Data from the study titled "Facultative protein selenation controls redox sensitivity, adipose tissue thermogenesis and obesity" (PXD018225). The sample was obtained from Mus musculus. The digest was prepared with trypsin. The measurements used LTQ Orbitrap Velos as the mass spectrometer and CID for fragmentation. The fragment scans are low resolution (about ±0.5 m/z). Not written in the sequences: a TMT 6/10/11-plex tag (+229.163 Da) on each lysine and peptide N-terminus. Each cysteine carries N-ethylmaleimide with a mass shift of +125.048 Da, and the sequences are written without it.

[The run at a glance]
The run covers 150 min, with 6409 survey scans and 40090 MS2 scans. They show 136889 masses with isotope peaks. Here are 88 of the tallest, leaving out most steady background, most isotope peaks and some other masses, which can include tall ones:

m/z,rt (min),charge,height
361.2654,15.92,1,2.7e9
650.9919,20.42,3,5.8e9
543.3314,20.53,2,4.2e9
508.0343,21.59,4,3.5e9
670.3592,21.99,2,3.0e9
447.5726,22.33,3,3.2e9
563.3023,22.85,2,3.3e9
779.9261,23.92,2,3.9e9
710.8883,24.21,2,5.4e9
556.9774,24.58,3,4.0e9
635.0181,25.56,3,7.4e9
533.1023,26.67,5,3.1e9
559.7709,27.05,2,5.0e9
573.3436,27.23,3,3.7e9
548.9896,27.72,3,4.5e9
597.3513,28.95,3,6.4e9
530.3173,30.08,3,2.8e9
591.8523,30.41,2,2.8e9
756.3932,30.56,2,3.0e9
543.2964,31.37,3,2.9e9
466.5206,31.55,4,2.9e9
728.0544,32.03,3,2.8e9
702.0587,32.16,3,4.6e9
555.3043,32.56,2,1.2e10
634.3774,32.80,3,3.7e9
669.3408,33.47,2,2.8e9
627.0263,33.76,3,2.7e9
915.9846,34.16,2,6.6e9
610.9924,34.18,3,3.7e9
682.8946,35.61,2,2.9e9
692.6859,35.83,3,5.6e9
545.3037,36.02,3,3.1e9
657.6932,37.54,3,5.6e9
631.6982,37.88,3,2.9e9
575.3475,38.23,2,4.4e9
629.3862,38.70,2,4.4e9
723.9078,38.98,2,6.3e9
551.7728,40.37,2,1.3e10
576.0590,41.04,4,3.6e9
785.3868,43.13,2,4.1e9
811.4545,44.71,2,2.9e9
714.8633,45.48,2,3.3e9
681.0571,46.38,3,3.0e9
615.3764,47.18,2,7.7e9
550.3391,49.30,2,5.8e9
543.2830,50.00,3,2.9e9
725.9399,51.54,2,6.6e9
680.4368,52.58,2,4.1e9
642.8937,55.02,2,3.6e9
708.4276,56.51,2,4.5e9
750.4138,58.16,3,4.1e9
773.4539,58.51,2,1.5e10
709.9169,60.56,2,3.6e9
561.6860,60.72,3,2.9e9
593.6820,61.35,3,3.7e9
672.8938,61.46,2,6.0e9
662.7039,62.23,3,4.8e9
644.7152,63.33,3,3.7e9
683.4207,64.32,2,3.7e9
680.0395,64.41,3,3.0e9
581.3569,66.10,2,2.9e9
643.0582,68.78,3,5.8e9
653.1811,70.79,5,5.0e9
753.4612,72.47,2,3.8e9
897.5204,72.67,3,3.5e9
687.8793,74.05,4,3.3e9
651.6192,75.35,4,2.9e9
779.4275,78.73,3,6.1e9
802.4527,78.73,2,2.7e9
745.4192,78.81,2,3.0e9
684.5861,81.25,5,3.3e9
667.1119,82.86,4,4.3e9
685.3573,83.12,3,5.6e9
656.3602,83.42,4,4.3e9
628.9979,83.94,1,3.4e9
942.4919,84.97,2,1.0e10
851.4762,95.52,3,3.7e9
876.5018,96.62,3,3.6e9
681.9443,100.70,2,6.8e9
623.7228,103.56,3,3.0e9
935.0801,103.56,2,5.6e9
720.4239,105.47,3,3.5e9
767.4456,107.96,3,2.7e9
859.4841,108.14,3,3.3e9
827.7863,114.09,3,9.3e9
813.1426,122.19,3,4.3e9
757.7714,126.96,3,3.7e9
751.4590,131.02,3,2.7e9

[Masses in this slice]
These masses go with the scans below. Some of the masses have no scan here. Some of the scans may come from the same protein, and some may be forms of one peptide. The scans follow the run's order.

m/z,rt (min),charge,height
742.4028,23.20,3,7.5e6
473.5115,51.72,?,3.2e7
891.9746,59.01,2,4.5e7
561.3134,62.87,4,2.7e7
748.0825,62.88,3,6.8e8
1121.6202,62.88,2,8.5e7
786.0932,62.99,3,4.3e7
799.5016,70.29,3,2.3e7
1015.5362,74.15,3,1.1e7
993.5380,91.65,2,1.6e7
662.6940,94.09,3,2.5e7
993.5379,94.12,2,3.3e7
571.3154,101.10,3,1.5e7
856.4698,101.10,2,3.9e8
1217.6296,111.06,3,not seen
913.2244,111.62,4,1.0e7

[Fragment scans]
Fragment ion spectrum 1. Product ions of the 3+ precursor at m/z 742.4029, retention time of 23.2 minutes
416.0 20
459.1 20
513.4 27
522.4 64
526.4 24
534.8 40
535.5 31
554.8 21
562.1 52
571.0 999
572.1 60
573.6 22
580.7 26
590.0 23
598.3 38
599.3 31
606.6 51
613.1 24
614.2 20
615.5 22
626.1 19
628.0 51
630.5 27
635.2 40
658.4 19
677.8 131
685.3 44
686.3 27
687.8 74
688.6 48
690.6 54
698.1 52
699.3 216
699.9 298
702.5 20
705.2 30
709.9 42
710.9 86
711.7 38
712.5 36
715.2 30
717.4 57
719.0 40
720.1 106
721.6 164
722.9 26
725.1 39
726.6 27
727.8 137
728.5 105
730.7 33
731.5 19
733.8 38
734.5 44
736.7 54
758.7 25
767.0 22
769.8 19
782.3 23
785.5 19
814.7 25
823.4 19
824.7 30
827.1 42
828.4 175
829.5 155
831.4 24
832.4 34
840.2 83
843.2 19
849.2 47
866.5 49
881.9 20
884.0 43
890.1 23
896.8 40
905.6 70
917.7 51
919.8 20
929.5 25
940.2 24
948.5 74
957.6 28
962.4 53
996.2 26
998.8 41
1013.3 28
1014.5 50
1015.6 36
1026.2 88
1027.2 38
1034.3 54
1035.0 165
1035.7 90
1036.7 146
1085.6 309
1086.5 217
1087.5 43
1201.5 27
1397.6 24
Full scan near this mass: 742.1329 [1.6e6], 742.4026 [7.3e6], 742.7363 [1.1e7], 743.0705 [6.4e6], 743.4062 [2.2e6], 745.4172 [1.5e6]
Putative IDs:
#1 TGARPQGGADAGEPTTLLQR | 99%
From: DNA-binding protein Rfx5 (Rfx5, Q9JL61)
Peak identities:
y5	630.5
y7	828.4
y8	957.6
y9	1014.5
y10	1085.6
b3	459.1
b10²⁺	571.0
b13	1397.6
b13²⁺	699.3
b19²⁺	1026.2
y9 M+1	1015.6
y10 M+1	1086.5

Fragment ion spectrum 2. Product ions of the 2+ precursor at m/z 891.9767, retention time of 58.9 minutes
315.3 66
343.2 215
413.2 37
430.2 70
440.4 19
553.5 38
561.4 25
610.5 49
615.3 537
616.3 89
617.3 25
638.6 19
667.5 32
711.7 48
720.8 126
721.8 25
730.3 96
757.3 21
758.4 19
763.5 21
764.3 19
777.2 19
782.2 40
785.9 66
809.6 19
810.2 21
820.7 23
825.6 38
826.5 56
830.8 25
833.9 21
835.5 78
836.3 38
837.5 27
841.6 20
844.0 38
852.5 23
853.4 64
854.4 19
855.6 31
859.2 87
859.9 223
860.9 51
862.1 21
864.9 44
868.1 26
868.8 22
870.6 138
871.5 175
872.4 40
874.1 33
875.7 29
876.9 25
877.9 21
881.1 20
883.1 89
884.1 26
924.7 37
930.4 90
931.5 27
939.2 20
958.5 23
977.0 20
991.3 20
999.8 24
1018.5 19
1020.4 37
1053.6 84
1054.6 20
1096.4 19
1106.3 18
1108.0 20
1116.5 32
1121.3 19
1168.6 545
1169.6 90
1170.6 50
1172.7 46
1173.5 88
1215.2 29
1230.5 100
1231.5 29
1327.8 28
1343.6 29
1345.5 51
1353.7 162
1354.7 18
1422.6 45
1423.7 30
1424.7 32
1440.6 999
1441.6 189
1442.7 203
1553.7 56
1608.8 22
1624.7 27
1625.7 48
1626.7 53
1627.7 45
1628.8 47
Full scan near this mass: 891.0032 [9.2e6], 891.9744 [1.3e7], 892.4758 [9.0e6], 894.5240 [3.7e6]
Putative IDs:
#1 LPLGGWAEDGQPASR | 99%
From: Autophagy-related protein 9A (Atg9a, Q68FE2)
Peak identities:
y4	430.2
y6	615.3
y7	730.3
y8	859.2
y9	930.4
y10	1116.5
y11	1173.5
y12	1230.5
y13	1343.6
y14	1440.6
y14²⁺	720.8
b1	343.2
b3	553.5
b4	610.5
b5	667.5
b8	1053.6
b9	1168.6
b11	1353.7
b14	1608.8
y4-NH3	413.2
y14-H2O	1422.6
b6-H2O	835.5
precursor-H2O²⁺	883.1
y6 M+1	616.3
y9 M+1	931.5
b8 M+1	1054.6
b9 M+1	1169.6
y12 M+1	1231.5
b11 M+1	1354.7
y14 M+1	1441.6

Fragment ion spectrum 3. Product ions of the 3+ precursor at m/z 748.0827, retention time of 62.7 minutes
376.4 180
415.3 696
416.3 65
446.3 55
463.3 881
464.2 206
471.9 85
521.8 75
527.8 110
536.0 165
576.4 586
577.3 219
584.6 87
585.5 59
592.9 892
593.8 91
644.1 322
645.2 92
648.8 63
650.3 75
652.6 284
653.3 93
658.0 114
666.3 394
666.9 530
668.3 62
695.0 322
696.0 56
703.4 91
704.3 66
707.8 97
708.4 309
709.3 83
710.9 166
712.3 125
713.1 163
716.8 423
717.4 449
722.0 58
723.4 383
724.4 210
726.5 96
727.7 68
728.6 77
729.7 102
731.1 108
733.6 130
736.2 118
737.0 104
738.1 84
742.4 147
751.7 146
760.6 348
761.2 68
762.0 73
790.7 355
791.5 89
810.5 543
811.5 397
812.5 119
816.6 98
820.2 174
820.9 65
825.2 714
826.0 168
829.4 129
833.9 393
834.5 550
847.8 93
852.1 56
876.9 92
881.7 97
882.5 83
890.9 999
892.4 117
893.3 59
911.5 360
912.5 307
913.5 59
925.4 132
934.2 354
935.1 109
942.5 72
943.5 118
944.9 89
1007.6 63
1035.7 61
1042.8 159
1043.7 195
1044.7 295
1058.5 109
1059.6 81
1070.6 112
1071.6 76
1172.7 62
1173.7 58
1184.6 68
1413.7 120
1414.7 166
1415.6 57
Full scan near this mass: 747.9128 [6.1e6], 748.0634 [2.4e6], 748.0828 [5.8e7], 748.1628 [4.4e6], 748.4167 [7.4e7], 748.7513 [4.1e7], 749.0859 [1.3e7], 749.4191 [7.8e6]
Putative IDs:
#1 QREADIQNFTSFISK | 99%
From: Enoyl-CoA delta isomerase 1, mitochondrial (Eci1, P42125)
Peak identities:
y1	376.4
y2	463.3
y3	576.4
y4	723.4
y5	810.5
y6	911.5
y7	1058.5
y8	1172.7
y10	1413.7
b5	829.4
b5²⁺	415.3
b6	942.5
b6²⁺	471.9
b7	1070.6
b7²⁺	536.0
b8	1184.6
b8²⁺	592.9
b9²⁺	666.3
b10²⁺	716.8
b11²⁺	760.6
b12²⁺	833.9
b13²⁺	890.9
b14²⁺	934.2
y2-NH3	446.3
b10-H2O	1414.7
y10²⁺ or b10-H2O²⁺	707.8
y2 M+1	464.2
y3 M+1	577.3
y4 M+1	724.4
y7 M+1	1059.6
b7 M+1	1071.6
y8 M+1	1173.7

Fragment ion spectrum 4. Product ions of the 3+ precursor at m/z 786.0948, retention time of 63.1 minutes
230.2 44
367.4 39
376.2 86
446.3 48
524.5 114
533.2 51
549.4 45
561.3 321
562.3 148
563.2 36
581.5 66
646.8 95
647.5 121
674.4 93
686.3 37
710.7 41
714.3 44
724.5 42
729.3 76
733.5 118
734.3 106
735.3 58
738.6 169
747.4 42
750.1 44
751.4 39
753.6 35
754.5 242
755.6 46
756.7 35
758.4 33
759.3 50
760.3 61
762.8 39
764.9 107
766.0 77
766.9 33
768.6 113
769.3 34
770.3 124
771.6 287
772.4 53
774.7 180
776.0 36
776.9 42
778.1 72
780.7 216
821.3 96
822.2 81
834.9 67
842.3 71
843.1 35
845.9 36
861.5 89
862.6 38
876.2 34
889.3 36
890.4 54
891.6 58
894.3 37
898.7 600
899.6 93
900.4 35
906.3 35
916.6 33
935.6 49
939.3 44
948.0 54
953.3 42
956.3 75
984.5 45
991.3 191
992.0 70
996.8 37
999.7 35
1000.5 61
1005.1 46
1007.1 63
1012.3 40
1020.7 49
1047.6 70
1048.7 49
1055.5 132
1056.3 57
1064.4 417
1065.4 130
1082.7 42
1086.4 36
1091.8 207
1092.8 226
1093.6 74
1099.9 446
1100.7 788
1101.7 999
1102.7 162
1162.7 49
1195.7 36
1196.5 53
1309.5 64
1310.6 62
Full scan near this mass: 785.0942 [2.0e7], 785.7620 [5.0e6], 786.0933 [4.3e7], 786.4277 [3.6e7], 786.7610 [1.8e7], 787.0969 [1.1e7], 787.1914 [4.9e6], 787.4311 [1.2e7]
Putative IDs:
#1 SEDLFNEMNWQKK | 99%
From: Inositol 1,4,5-trisphosphate-gated calcium channel ITPR1 (Itpr1, P11881)
Peak identities:
y1	376.2
y2	733.5
y3	861.5
y4	1047.6
y4²⁺	524.5
y8²⁺	768.6
y10²⁺	898.7
y12²⁺	1020.7
b2	446.3
b3	561.3
b4	674.4
b5	821.3
b7	1064.4
b9	1309.5
b12²⁺	991.3
b3 M+1	562.3
y3 M+1	862.6
y4 M+1	1048.7
b7 M+1	1065.4
b9 M+1	1310.6

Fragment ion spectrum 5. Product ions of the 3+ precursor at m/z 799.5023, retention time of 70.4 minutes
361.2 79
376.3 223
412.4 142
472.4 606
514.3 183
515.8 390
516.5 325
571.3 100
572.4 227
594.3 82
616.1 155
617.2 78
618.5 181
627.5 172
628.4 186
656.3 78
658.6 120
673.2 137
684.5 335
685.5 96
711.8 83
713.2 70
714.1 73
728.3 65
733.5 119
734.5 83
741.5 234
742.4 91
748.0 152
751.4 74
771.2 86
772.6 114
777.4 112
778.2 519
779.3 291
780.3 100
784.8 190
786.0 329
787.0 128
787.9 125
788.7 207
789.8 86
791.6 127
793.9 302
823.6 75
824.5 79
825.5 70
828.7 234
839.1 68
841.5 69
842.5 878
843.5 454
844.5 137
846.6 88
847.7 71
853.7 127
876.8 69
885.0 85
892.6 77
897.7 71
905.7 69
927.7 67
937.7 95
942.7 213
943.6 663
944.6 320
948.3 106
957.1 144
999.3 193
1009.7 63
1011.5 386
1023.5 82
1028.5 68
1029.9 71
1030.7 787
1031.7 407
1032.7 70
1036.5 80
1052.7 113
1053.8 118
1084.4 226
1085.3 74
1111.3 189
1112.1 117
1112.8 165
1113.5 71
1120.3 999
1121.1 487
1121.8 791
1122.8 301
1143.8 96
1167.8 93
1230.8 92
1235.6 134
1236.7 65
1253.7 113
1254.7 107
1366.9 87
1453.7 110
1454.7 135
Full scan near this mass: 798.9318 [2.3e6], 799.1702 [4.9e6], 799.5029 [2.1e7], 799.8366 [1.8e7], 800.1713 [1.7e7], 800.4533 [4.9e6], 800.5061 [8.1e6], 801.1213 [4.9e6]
Putative IDs:
#1 GLNGGITPLNSISPLKK | 99%
From: Cytoplasmic polyadenylation element-binding protein 4 (Cpeb4, Q7TN98)
Peak identities:
y1	376.3
y2	733.5
y3	846.6
y4	943.6
y4²⁺	472.4
y5	1030.7
y5²⁺	515.8
y6	1143.8
y6²⁺	572.4
y7	1230.8
y7²⁺	616.1
y8²⁺	673.2
y10²⁺	778.2
y11²⁺	828.7
y12²⁺	885.0
y15²⁺	999.3
b3	514.3
b4	571.3
b5	628.4
b6	741.5
b7	842.5
b9	1052.7
b11	1253.7
b11²⁺	627.5
b12	1366.9
b13	1453.7
b16²⁺	1011.5
b7-H2O	824.5
b11-H2O	1235.6
b11-H2O²⁺	618.5
b15-H2O²⁺	823.6
b6 M+1	742.4
b7 M+1	843.5
y4 M+1	944.6
y5 M+1	1031.7
b11 M+1	1254.7

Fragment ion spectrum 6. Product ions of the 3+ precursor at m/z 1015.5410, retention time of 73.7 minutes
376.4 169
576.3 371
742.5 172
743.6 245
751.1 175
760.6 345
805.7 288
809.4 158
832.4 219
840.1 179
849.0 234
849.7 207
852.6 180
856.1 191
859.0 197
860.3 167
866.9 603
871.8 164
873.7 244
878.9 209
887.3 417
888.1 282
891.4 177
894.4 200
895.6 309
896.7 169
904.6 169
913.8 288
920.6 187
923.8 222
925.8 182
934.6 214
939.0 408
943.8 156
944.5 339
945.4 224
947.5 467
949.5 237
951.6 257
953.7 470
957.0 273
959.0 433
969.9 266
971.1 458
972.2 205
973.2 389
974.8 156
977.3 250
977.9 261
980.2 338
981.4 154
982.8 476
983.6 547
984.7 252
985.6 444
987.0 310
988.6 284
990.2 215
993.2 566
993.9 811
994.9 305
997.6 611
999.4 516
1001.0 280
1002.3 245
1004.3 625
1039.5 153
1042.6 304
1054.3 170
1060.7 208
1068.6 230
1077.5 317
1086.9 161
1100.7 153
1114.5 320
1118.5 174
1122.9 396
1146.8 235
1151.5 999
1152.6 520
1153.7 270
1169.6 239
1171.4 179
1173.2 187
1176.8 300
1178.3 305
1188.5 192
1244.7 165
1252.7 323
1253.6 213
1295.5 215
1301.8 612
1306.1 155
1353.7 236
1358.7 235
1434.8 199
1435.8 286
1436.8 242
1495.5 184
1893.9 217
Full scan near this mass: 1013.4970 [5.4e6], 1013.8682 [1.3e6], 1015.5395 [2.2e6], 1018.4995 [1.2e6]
Putative IDs:
#1 VAATSTLASTSQSPLFTPPQSPDQINR as its M+1 isotope | 75%
#2 VAATSTLASTSQ(+0.98)SPLFTPPQSPDQINR | 10%
Either deamidation, or the instrument picked a heavier isotope.
From: Rho GTPase-activating protein 21 (Arhgap21, Q6DFV3)
Peak identities under the best match:
y9	1054.3
y10	1151.5
y10²⁺	576.3
y11	1252.7
y14²⁺	805.7
y15²⁺	849.0
b6	760.6
b7	873.7
b8	944.5
b13	1434.8
y6 or b6-H2O	742.5
b8 M+1	945.4
y10 M+1	1152.6
y11 M+1	1253.6

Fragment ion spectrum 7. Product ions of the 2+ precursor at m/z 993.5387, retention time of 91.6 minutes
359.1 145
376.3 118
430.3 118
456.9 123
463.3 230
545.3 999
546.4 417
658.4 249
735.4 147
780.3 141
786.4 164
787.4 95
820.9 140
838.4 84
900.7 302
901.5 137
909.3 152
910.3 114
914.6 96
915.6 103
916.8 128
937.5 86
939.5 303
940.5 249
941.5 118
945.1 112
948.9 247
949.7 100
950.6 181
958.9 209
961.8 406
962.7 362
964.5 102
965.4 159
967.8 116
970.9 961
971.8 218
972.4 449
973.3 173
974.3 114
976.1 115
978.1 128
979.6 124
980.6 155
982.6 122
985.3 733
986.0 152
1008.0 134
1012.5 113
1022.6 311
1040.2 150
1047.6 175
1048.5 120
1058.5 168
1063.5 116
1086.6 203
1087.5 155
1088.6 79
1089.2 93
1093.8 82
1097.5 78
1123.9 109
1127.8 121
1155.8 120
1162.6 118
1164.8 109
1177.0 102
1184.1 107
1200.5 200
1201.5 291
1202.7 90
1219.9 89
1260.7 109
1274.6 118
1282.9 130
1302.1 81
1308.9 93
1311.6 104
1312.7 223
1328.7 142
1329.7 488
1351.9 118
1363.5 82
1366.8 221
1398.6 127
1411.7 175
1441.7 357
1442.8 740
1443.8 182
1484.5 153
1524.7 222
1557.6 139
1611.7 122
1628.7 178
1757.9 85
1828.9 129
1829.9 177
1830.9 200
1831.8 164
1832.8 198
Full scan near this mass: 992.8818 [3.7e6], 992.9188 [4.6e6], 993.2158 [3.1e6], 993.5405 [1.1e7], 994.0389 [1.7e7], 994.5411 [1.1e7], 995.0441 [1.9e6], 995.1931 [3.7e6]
Putative IDs:
#1 EADIQNFTS(+27.99)FISK | 75%
#2 EADIQNFT(+27.99)SFISK | 10%
The peaks do not settle the modification site.
From: Enoyl-CoA delta isomerase 1, mitochondrial (Eci1, P42125)
Peak identities under the best match:
y1	376.3
y2	463.3
y5	838.4
y6	939.5
y7	1086.6
y8	1200.5
y9	1328.7
y10	1441.7
b1	359.1
b2	430.3
b3	545.3
b4	658.4
b5	786.4
b7	1047.6
b3 M+1	546.4
b5 M+1	787.4
b7 M+1	1048.5
y7 M+1	1087.5

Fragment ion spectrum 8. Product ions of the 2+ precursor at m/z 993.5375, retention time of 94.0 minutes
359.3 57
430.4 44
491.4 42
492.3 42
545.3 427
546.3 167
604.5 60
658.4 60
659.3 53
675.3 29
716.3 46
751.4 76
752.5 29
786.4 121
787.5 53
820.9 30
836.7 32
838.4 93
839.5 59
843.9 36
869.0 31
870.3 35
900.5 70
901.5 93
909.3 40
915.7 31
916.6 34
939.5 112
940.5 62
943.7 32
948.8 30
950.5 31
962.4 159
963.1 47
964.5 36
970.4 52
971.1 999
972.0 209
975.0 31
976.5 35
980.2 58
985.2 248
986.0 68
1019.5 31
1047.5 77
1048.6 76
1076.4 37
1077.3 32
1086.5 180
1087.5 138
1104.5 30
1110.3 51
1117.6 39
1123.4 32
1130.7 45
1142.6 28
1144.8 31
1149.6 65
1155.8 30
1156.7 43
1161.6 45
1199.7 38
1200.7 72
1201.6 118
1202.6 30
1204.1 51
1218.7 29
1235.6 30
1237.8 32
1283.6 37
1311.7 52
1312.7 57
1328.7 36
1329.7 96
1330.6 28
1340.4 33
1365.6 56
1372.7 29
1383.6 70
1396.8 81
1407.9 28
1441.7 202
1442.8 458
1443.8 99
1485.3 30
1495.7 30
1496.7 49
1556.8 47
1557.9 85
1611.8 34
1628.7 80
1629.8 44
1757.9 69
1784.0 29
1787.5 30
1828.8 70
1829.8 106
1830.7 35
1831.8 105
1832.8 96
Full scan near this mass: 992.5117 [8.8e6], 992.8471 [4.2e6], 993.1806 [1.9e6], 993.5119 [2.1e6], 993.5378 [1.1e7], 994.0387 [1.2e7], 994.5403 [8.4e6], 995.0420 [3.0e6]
Putative IDs:
#1 EADIQNFTSFIS(+27.99)K | 90%
From: Enoyl-CoA delta isomerase 1, mitochondrial (Eci1, P42125)
Peak identities:
y2	491.4
y3	604.5
y4	751.4
y5	838.4
y6	939.5
y7	1086.5
y8	1200.7
y9	1328.7
y10	1441.7
y11	1556.8
b3	545.3
b4	658.4
b5	786.4
b6	900.5
b7	1047.5
b9	1235.6
b11	1495.7
y9-NH3	1311.7
b10-NH3	1365.6
a7	1019.5
precursor-NH3²⁺	985.2
b3 M+1	546.3
y4 M+1	752.5
b5 M+1	787.5
y5 M+1	839.5
y6 M+1	940.5
y7 M+1	1087.5

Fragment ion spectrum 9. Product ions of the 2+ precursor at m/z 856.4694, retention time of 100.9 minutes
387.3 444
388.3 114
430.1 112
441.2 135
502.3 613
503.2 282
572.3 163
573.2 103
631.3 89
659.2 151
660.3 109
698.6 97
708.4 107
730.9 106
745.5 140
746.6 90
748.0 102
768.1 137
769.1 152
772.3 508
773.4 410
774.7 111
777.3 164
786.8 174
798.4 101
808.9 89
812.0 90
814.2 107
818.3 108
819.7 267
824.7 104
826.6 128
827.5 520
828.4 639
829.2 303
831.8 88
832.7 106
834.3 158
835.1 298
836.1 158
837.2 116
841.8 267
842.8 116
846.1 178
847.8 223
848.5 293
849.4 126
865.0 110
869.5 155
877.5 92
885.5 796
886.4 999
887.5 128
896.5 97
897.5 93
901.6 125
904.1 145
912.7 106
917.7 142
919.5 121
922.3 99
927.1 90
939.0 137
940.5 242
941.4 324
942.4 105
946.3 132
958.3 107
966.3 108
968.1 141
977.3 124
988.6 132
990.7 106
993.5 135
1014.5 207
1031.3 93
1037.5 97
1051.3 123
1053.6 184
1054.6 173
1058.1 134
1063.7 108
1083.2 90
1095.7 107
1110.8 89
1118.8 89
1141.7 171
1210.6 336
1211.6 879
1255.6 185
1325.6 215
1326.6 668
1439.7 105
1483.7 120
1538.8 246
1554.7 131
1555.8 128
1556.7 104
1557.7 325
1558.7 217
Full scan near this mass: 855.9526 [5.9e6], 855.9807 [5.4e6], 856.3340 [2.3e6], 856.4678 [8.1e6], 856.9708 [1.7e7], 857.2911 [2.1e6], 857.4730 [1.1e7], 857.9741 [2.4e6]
Putative IDs:
#1 CNSLLPLDDIVR | 99%
From: Inositol 1,4,5-trisphosphate-gated calcium channel ITPR1 (Itpr1, P11881) (or a close relative)
Peak identities:
y3	387.3
y4	502.3
y7	827.5
y8	940.5
y9	1053.6
b2	572.3
b3	659.2
b4	772.3
b5	885.5
b8	1210.6
b9	1325.6
a1	430.1
a3	631.3
y3 M+1	388.3

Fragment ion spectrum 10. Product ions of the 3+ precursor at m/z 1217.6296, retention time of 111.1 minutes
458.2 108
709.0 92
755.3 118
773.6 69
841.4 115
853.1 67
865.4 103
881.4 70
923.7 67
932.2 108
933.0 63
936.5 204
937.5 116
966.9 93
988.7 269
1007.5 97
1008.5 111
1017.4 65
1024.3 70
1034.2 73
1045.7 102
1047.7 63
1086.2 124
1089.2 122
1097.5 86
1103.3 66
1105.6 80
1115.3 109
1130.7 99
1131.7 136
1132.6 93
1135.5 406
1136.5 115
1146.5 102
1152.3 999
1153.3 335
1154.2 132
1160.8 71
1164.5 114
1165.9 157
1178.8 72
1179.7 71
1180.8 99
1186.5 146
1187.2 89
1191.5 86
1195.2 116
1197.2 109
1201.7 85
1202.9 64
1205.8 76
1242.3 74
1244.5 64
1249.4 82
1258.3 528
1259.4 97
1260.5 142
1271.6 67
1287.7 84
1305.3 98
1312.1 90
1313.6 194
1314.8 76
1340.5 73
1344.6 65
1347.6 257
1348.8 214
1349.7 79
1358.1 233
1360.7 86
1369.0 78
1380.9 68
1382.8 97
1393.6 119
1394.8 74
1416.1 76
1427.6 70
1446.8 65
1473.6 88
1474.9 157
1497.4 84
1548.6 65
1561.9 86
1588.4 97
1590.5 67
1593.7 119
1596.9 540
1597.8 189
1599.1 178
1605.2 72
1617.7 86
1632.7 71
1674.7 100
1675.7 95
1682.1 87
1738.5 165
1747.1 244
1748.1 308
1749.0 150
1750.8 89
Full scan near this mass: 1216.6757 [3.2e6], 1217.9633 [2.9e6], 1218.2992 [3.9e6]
Putative IDs:
#1 CPFYAAQPDKGTLGGSNCPFQTTVAVLR as its M+1 isotope | 90%
#2 CPFYAAQPDKGTLGGSN(+0.98)CPFQTTVAVLR | 10%
Either deamidation, or the instrument picked a heavier isotope.
From: Heme oxygenase 2 (Hmox2, O70252)
Peak identities under the best match:
y10	1131.7
y12	1473.6
y14	1617.7
y15	1674.7
y19²⁺	1152.3
y21²⁺	1258.3
y23²⁺	1358.1
y24²⁺	1393.6
y25²⁺	1474.9
y26²⁺	1548.6
b4	865.4
b5	936.5
b6	1007.5
b7	1135.5
b9	1347.6
b10²⁺	853.1
b11²⁺	881.4
b12²⁺	932.2
b13²⁺	988.7
b15²⁺	1045.7
b16²⁺	1089.2
b17²⁺	1146.5
b18²⁺	1260.5
b26²⁺	1682.1
b27²⁺	1738.5
y4 or b1	458.2
y27²⁺ or b24²⁺	1596.9
b5 M+1	937.5
y10 M+1	1132.6
b7 M+1	1136.5
y15 M+1	1675.7

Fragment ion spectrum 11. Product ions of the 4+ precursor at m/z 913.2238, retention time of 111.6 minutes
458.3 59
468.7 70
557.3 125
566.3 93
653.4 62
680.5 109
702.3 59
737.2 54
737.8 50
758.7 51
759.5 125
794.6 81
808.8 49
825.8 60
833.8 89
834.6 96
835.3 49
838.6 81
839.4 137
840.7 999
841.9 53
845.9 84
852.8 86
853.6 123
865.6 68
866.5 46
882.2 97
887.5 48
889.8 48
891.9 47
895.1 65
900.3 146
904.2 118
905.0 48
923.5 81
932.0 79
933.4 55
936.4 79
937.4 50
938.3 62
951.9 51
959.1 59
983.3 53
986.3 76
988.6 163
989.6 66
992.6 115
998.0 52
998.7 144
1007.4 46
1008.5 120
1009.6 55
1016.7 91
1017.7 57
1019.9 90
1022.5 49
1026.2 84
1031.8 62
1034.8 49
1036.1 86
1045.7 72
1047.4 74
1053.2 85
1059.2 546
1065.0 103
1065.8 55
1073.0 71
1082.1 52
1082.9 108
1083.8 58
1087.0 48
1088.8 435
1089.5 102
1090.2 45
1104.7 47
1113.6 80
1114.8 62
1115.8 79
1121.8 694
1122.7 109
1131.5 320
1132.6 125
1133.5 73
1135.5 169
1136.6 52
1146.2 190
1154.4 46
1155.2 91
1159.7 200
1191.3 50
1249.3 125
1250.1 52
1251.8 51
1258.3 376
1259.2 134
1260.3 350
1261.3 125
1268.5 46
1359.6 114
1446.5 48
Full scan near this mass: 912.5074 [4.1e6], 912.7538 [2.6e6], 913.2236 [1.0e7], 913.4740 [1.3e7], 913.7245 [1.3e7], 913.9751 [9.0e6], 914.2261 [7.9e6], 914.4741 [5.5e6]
Putative IDs:
#1 CPFYAAQPDKGTLGGSNCPFQTTVAVLR | 99%
From: Heme oxygenase 2 (Hmox2, O70252)
Peak identities:
y4	458.3
y5	557.3
y7	759.5
y8	887.5
y10	1131.5
y10²⁺	566.3
y11	1359.6
y11²⁺	680.5
y21²⁺	1258.3
y21³⁺	839.4
b3	702.3
b6	1007.4
b7	1135.5
b10²⁺	852.8
b13²⁺	988.6
b15²⁺	1045.7
b16²⁺	1088.8
b17²⁺	1146.2
b18²⁺	1260.3
y10-H2O	1113.6
y10-H2O M+1	1114.8
y10 M+1	1132.6
b7 M+1	1136.6

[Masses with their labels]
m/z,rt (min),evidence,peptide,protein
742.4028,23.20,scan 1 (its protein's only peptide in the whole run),TGARPQGGADAGEPTTLLQR,Rfx5 (rests on one peptide)
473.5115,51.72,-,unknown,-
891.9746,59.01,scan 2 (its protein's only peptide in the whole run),LPLGGWAEDGQPASR,Atg9a (rests on one peptide)
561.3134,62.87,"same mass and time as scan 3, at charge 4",QREADIQNFTSFISK,Eci1
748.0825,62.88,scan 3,QREADIQNFTSFISK,Eci1
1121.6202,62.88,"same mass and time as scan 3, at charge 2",QREADIQNFTSFISK,Eci1
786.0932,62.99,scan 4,SEDLFNEMNWQKK,Itpr1
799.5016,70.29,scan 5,GLNGGITPLNSISPLKK,Cpeb4
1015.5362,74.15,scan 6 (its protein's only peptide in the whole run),VAATSTLASTSQSPLFTPPQSPDQINR as its M+1 isotope (uncertain),Arhgap21 (rests on one peptide)
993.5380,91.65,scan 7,EADIQNFTS(+27.99)FISK (site uncertain),Eci1
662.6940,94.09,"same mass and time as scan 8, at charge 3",EADIQNFTSFIS(+27.99)K,Eci1
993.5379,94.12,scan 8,EADIQNFTSFIS(+27.99)K,Eci1
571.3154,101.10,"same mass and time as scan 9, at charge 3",CNSLLPLDDIVR,Itpr1 (or a close relative)
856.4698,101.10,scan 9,CNSLLPLDDIVR,Itpr1 (or a close relative)
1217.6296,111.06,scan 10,CPFYAAQPDKGTLGGSNCPFQTTVAVLR as its M+1 isotope,Hmox2
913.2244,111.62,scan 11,CPFYAAQPDKGTLGGSNCPFQTTVAVLR,Hmox2

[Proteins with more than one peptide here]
- Scans 3, 7 and 8: 2 peptides of Enoyl-CoA delta isomerase 1, mitochondrial (Eci1, P42125). These scans cover residues 256-270 of its 289 residues.
- Scans 4 and 9: 2 peptides of Inositol 1,4,5-trisphosphate-gated calcium channel ITPR1 (Itpr1, P11881). These scans cover residues 1396-1407 and 2246-2258 of its 2749 residues. 1 of the peptides could also come from a close relative.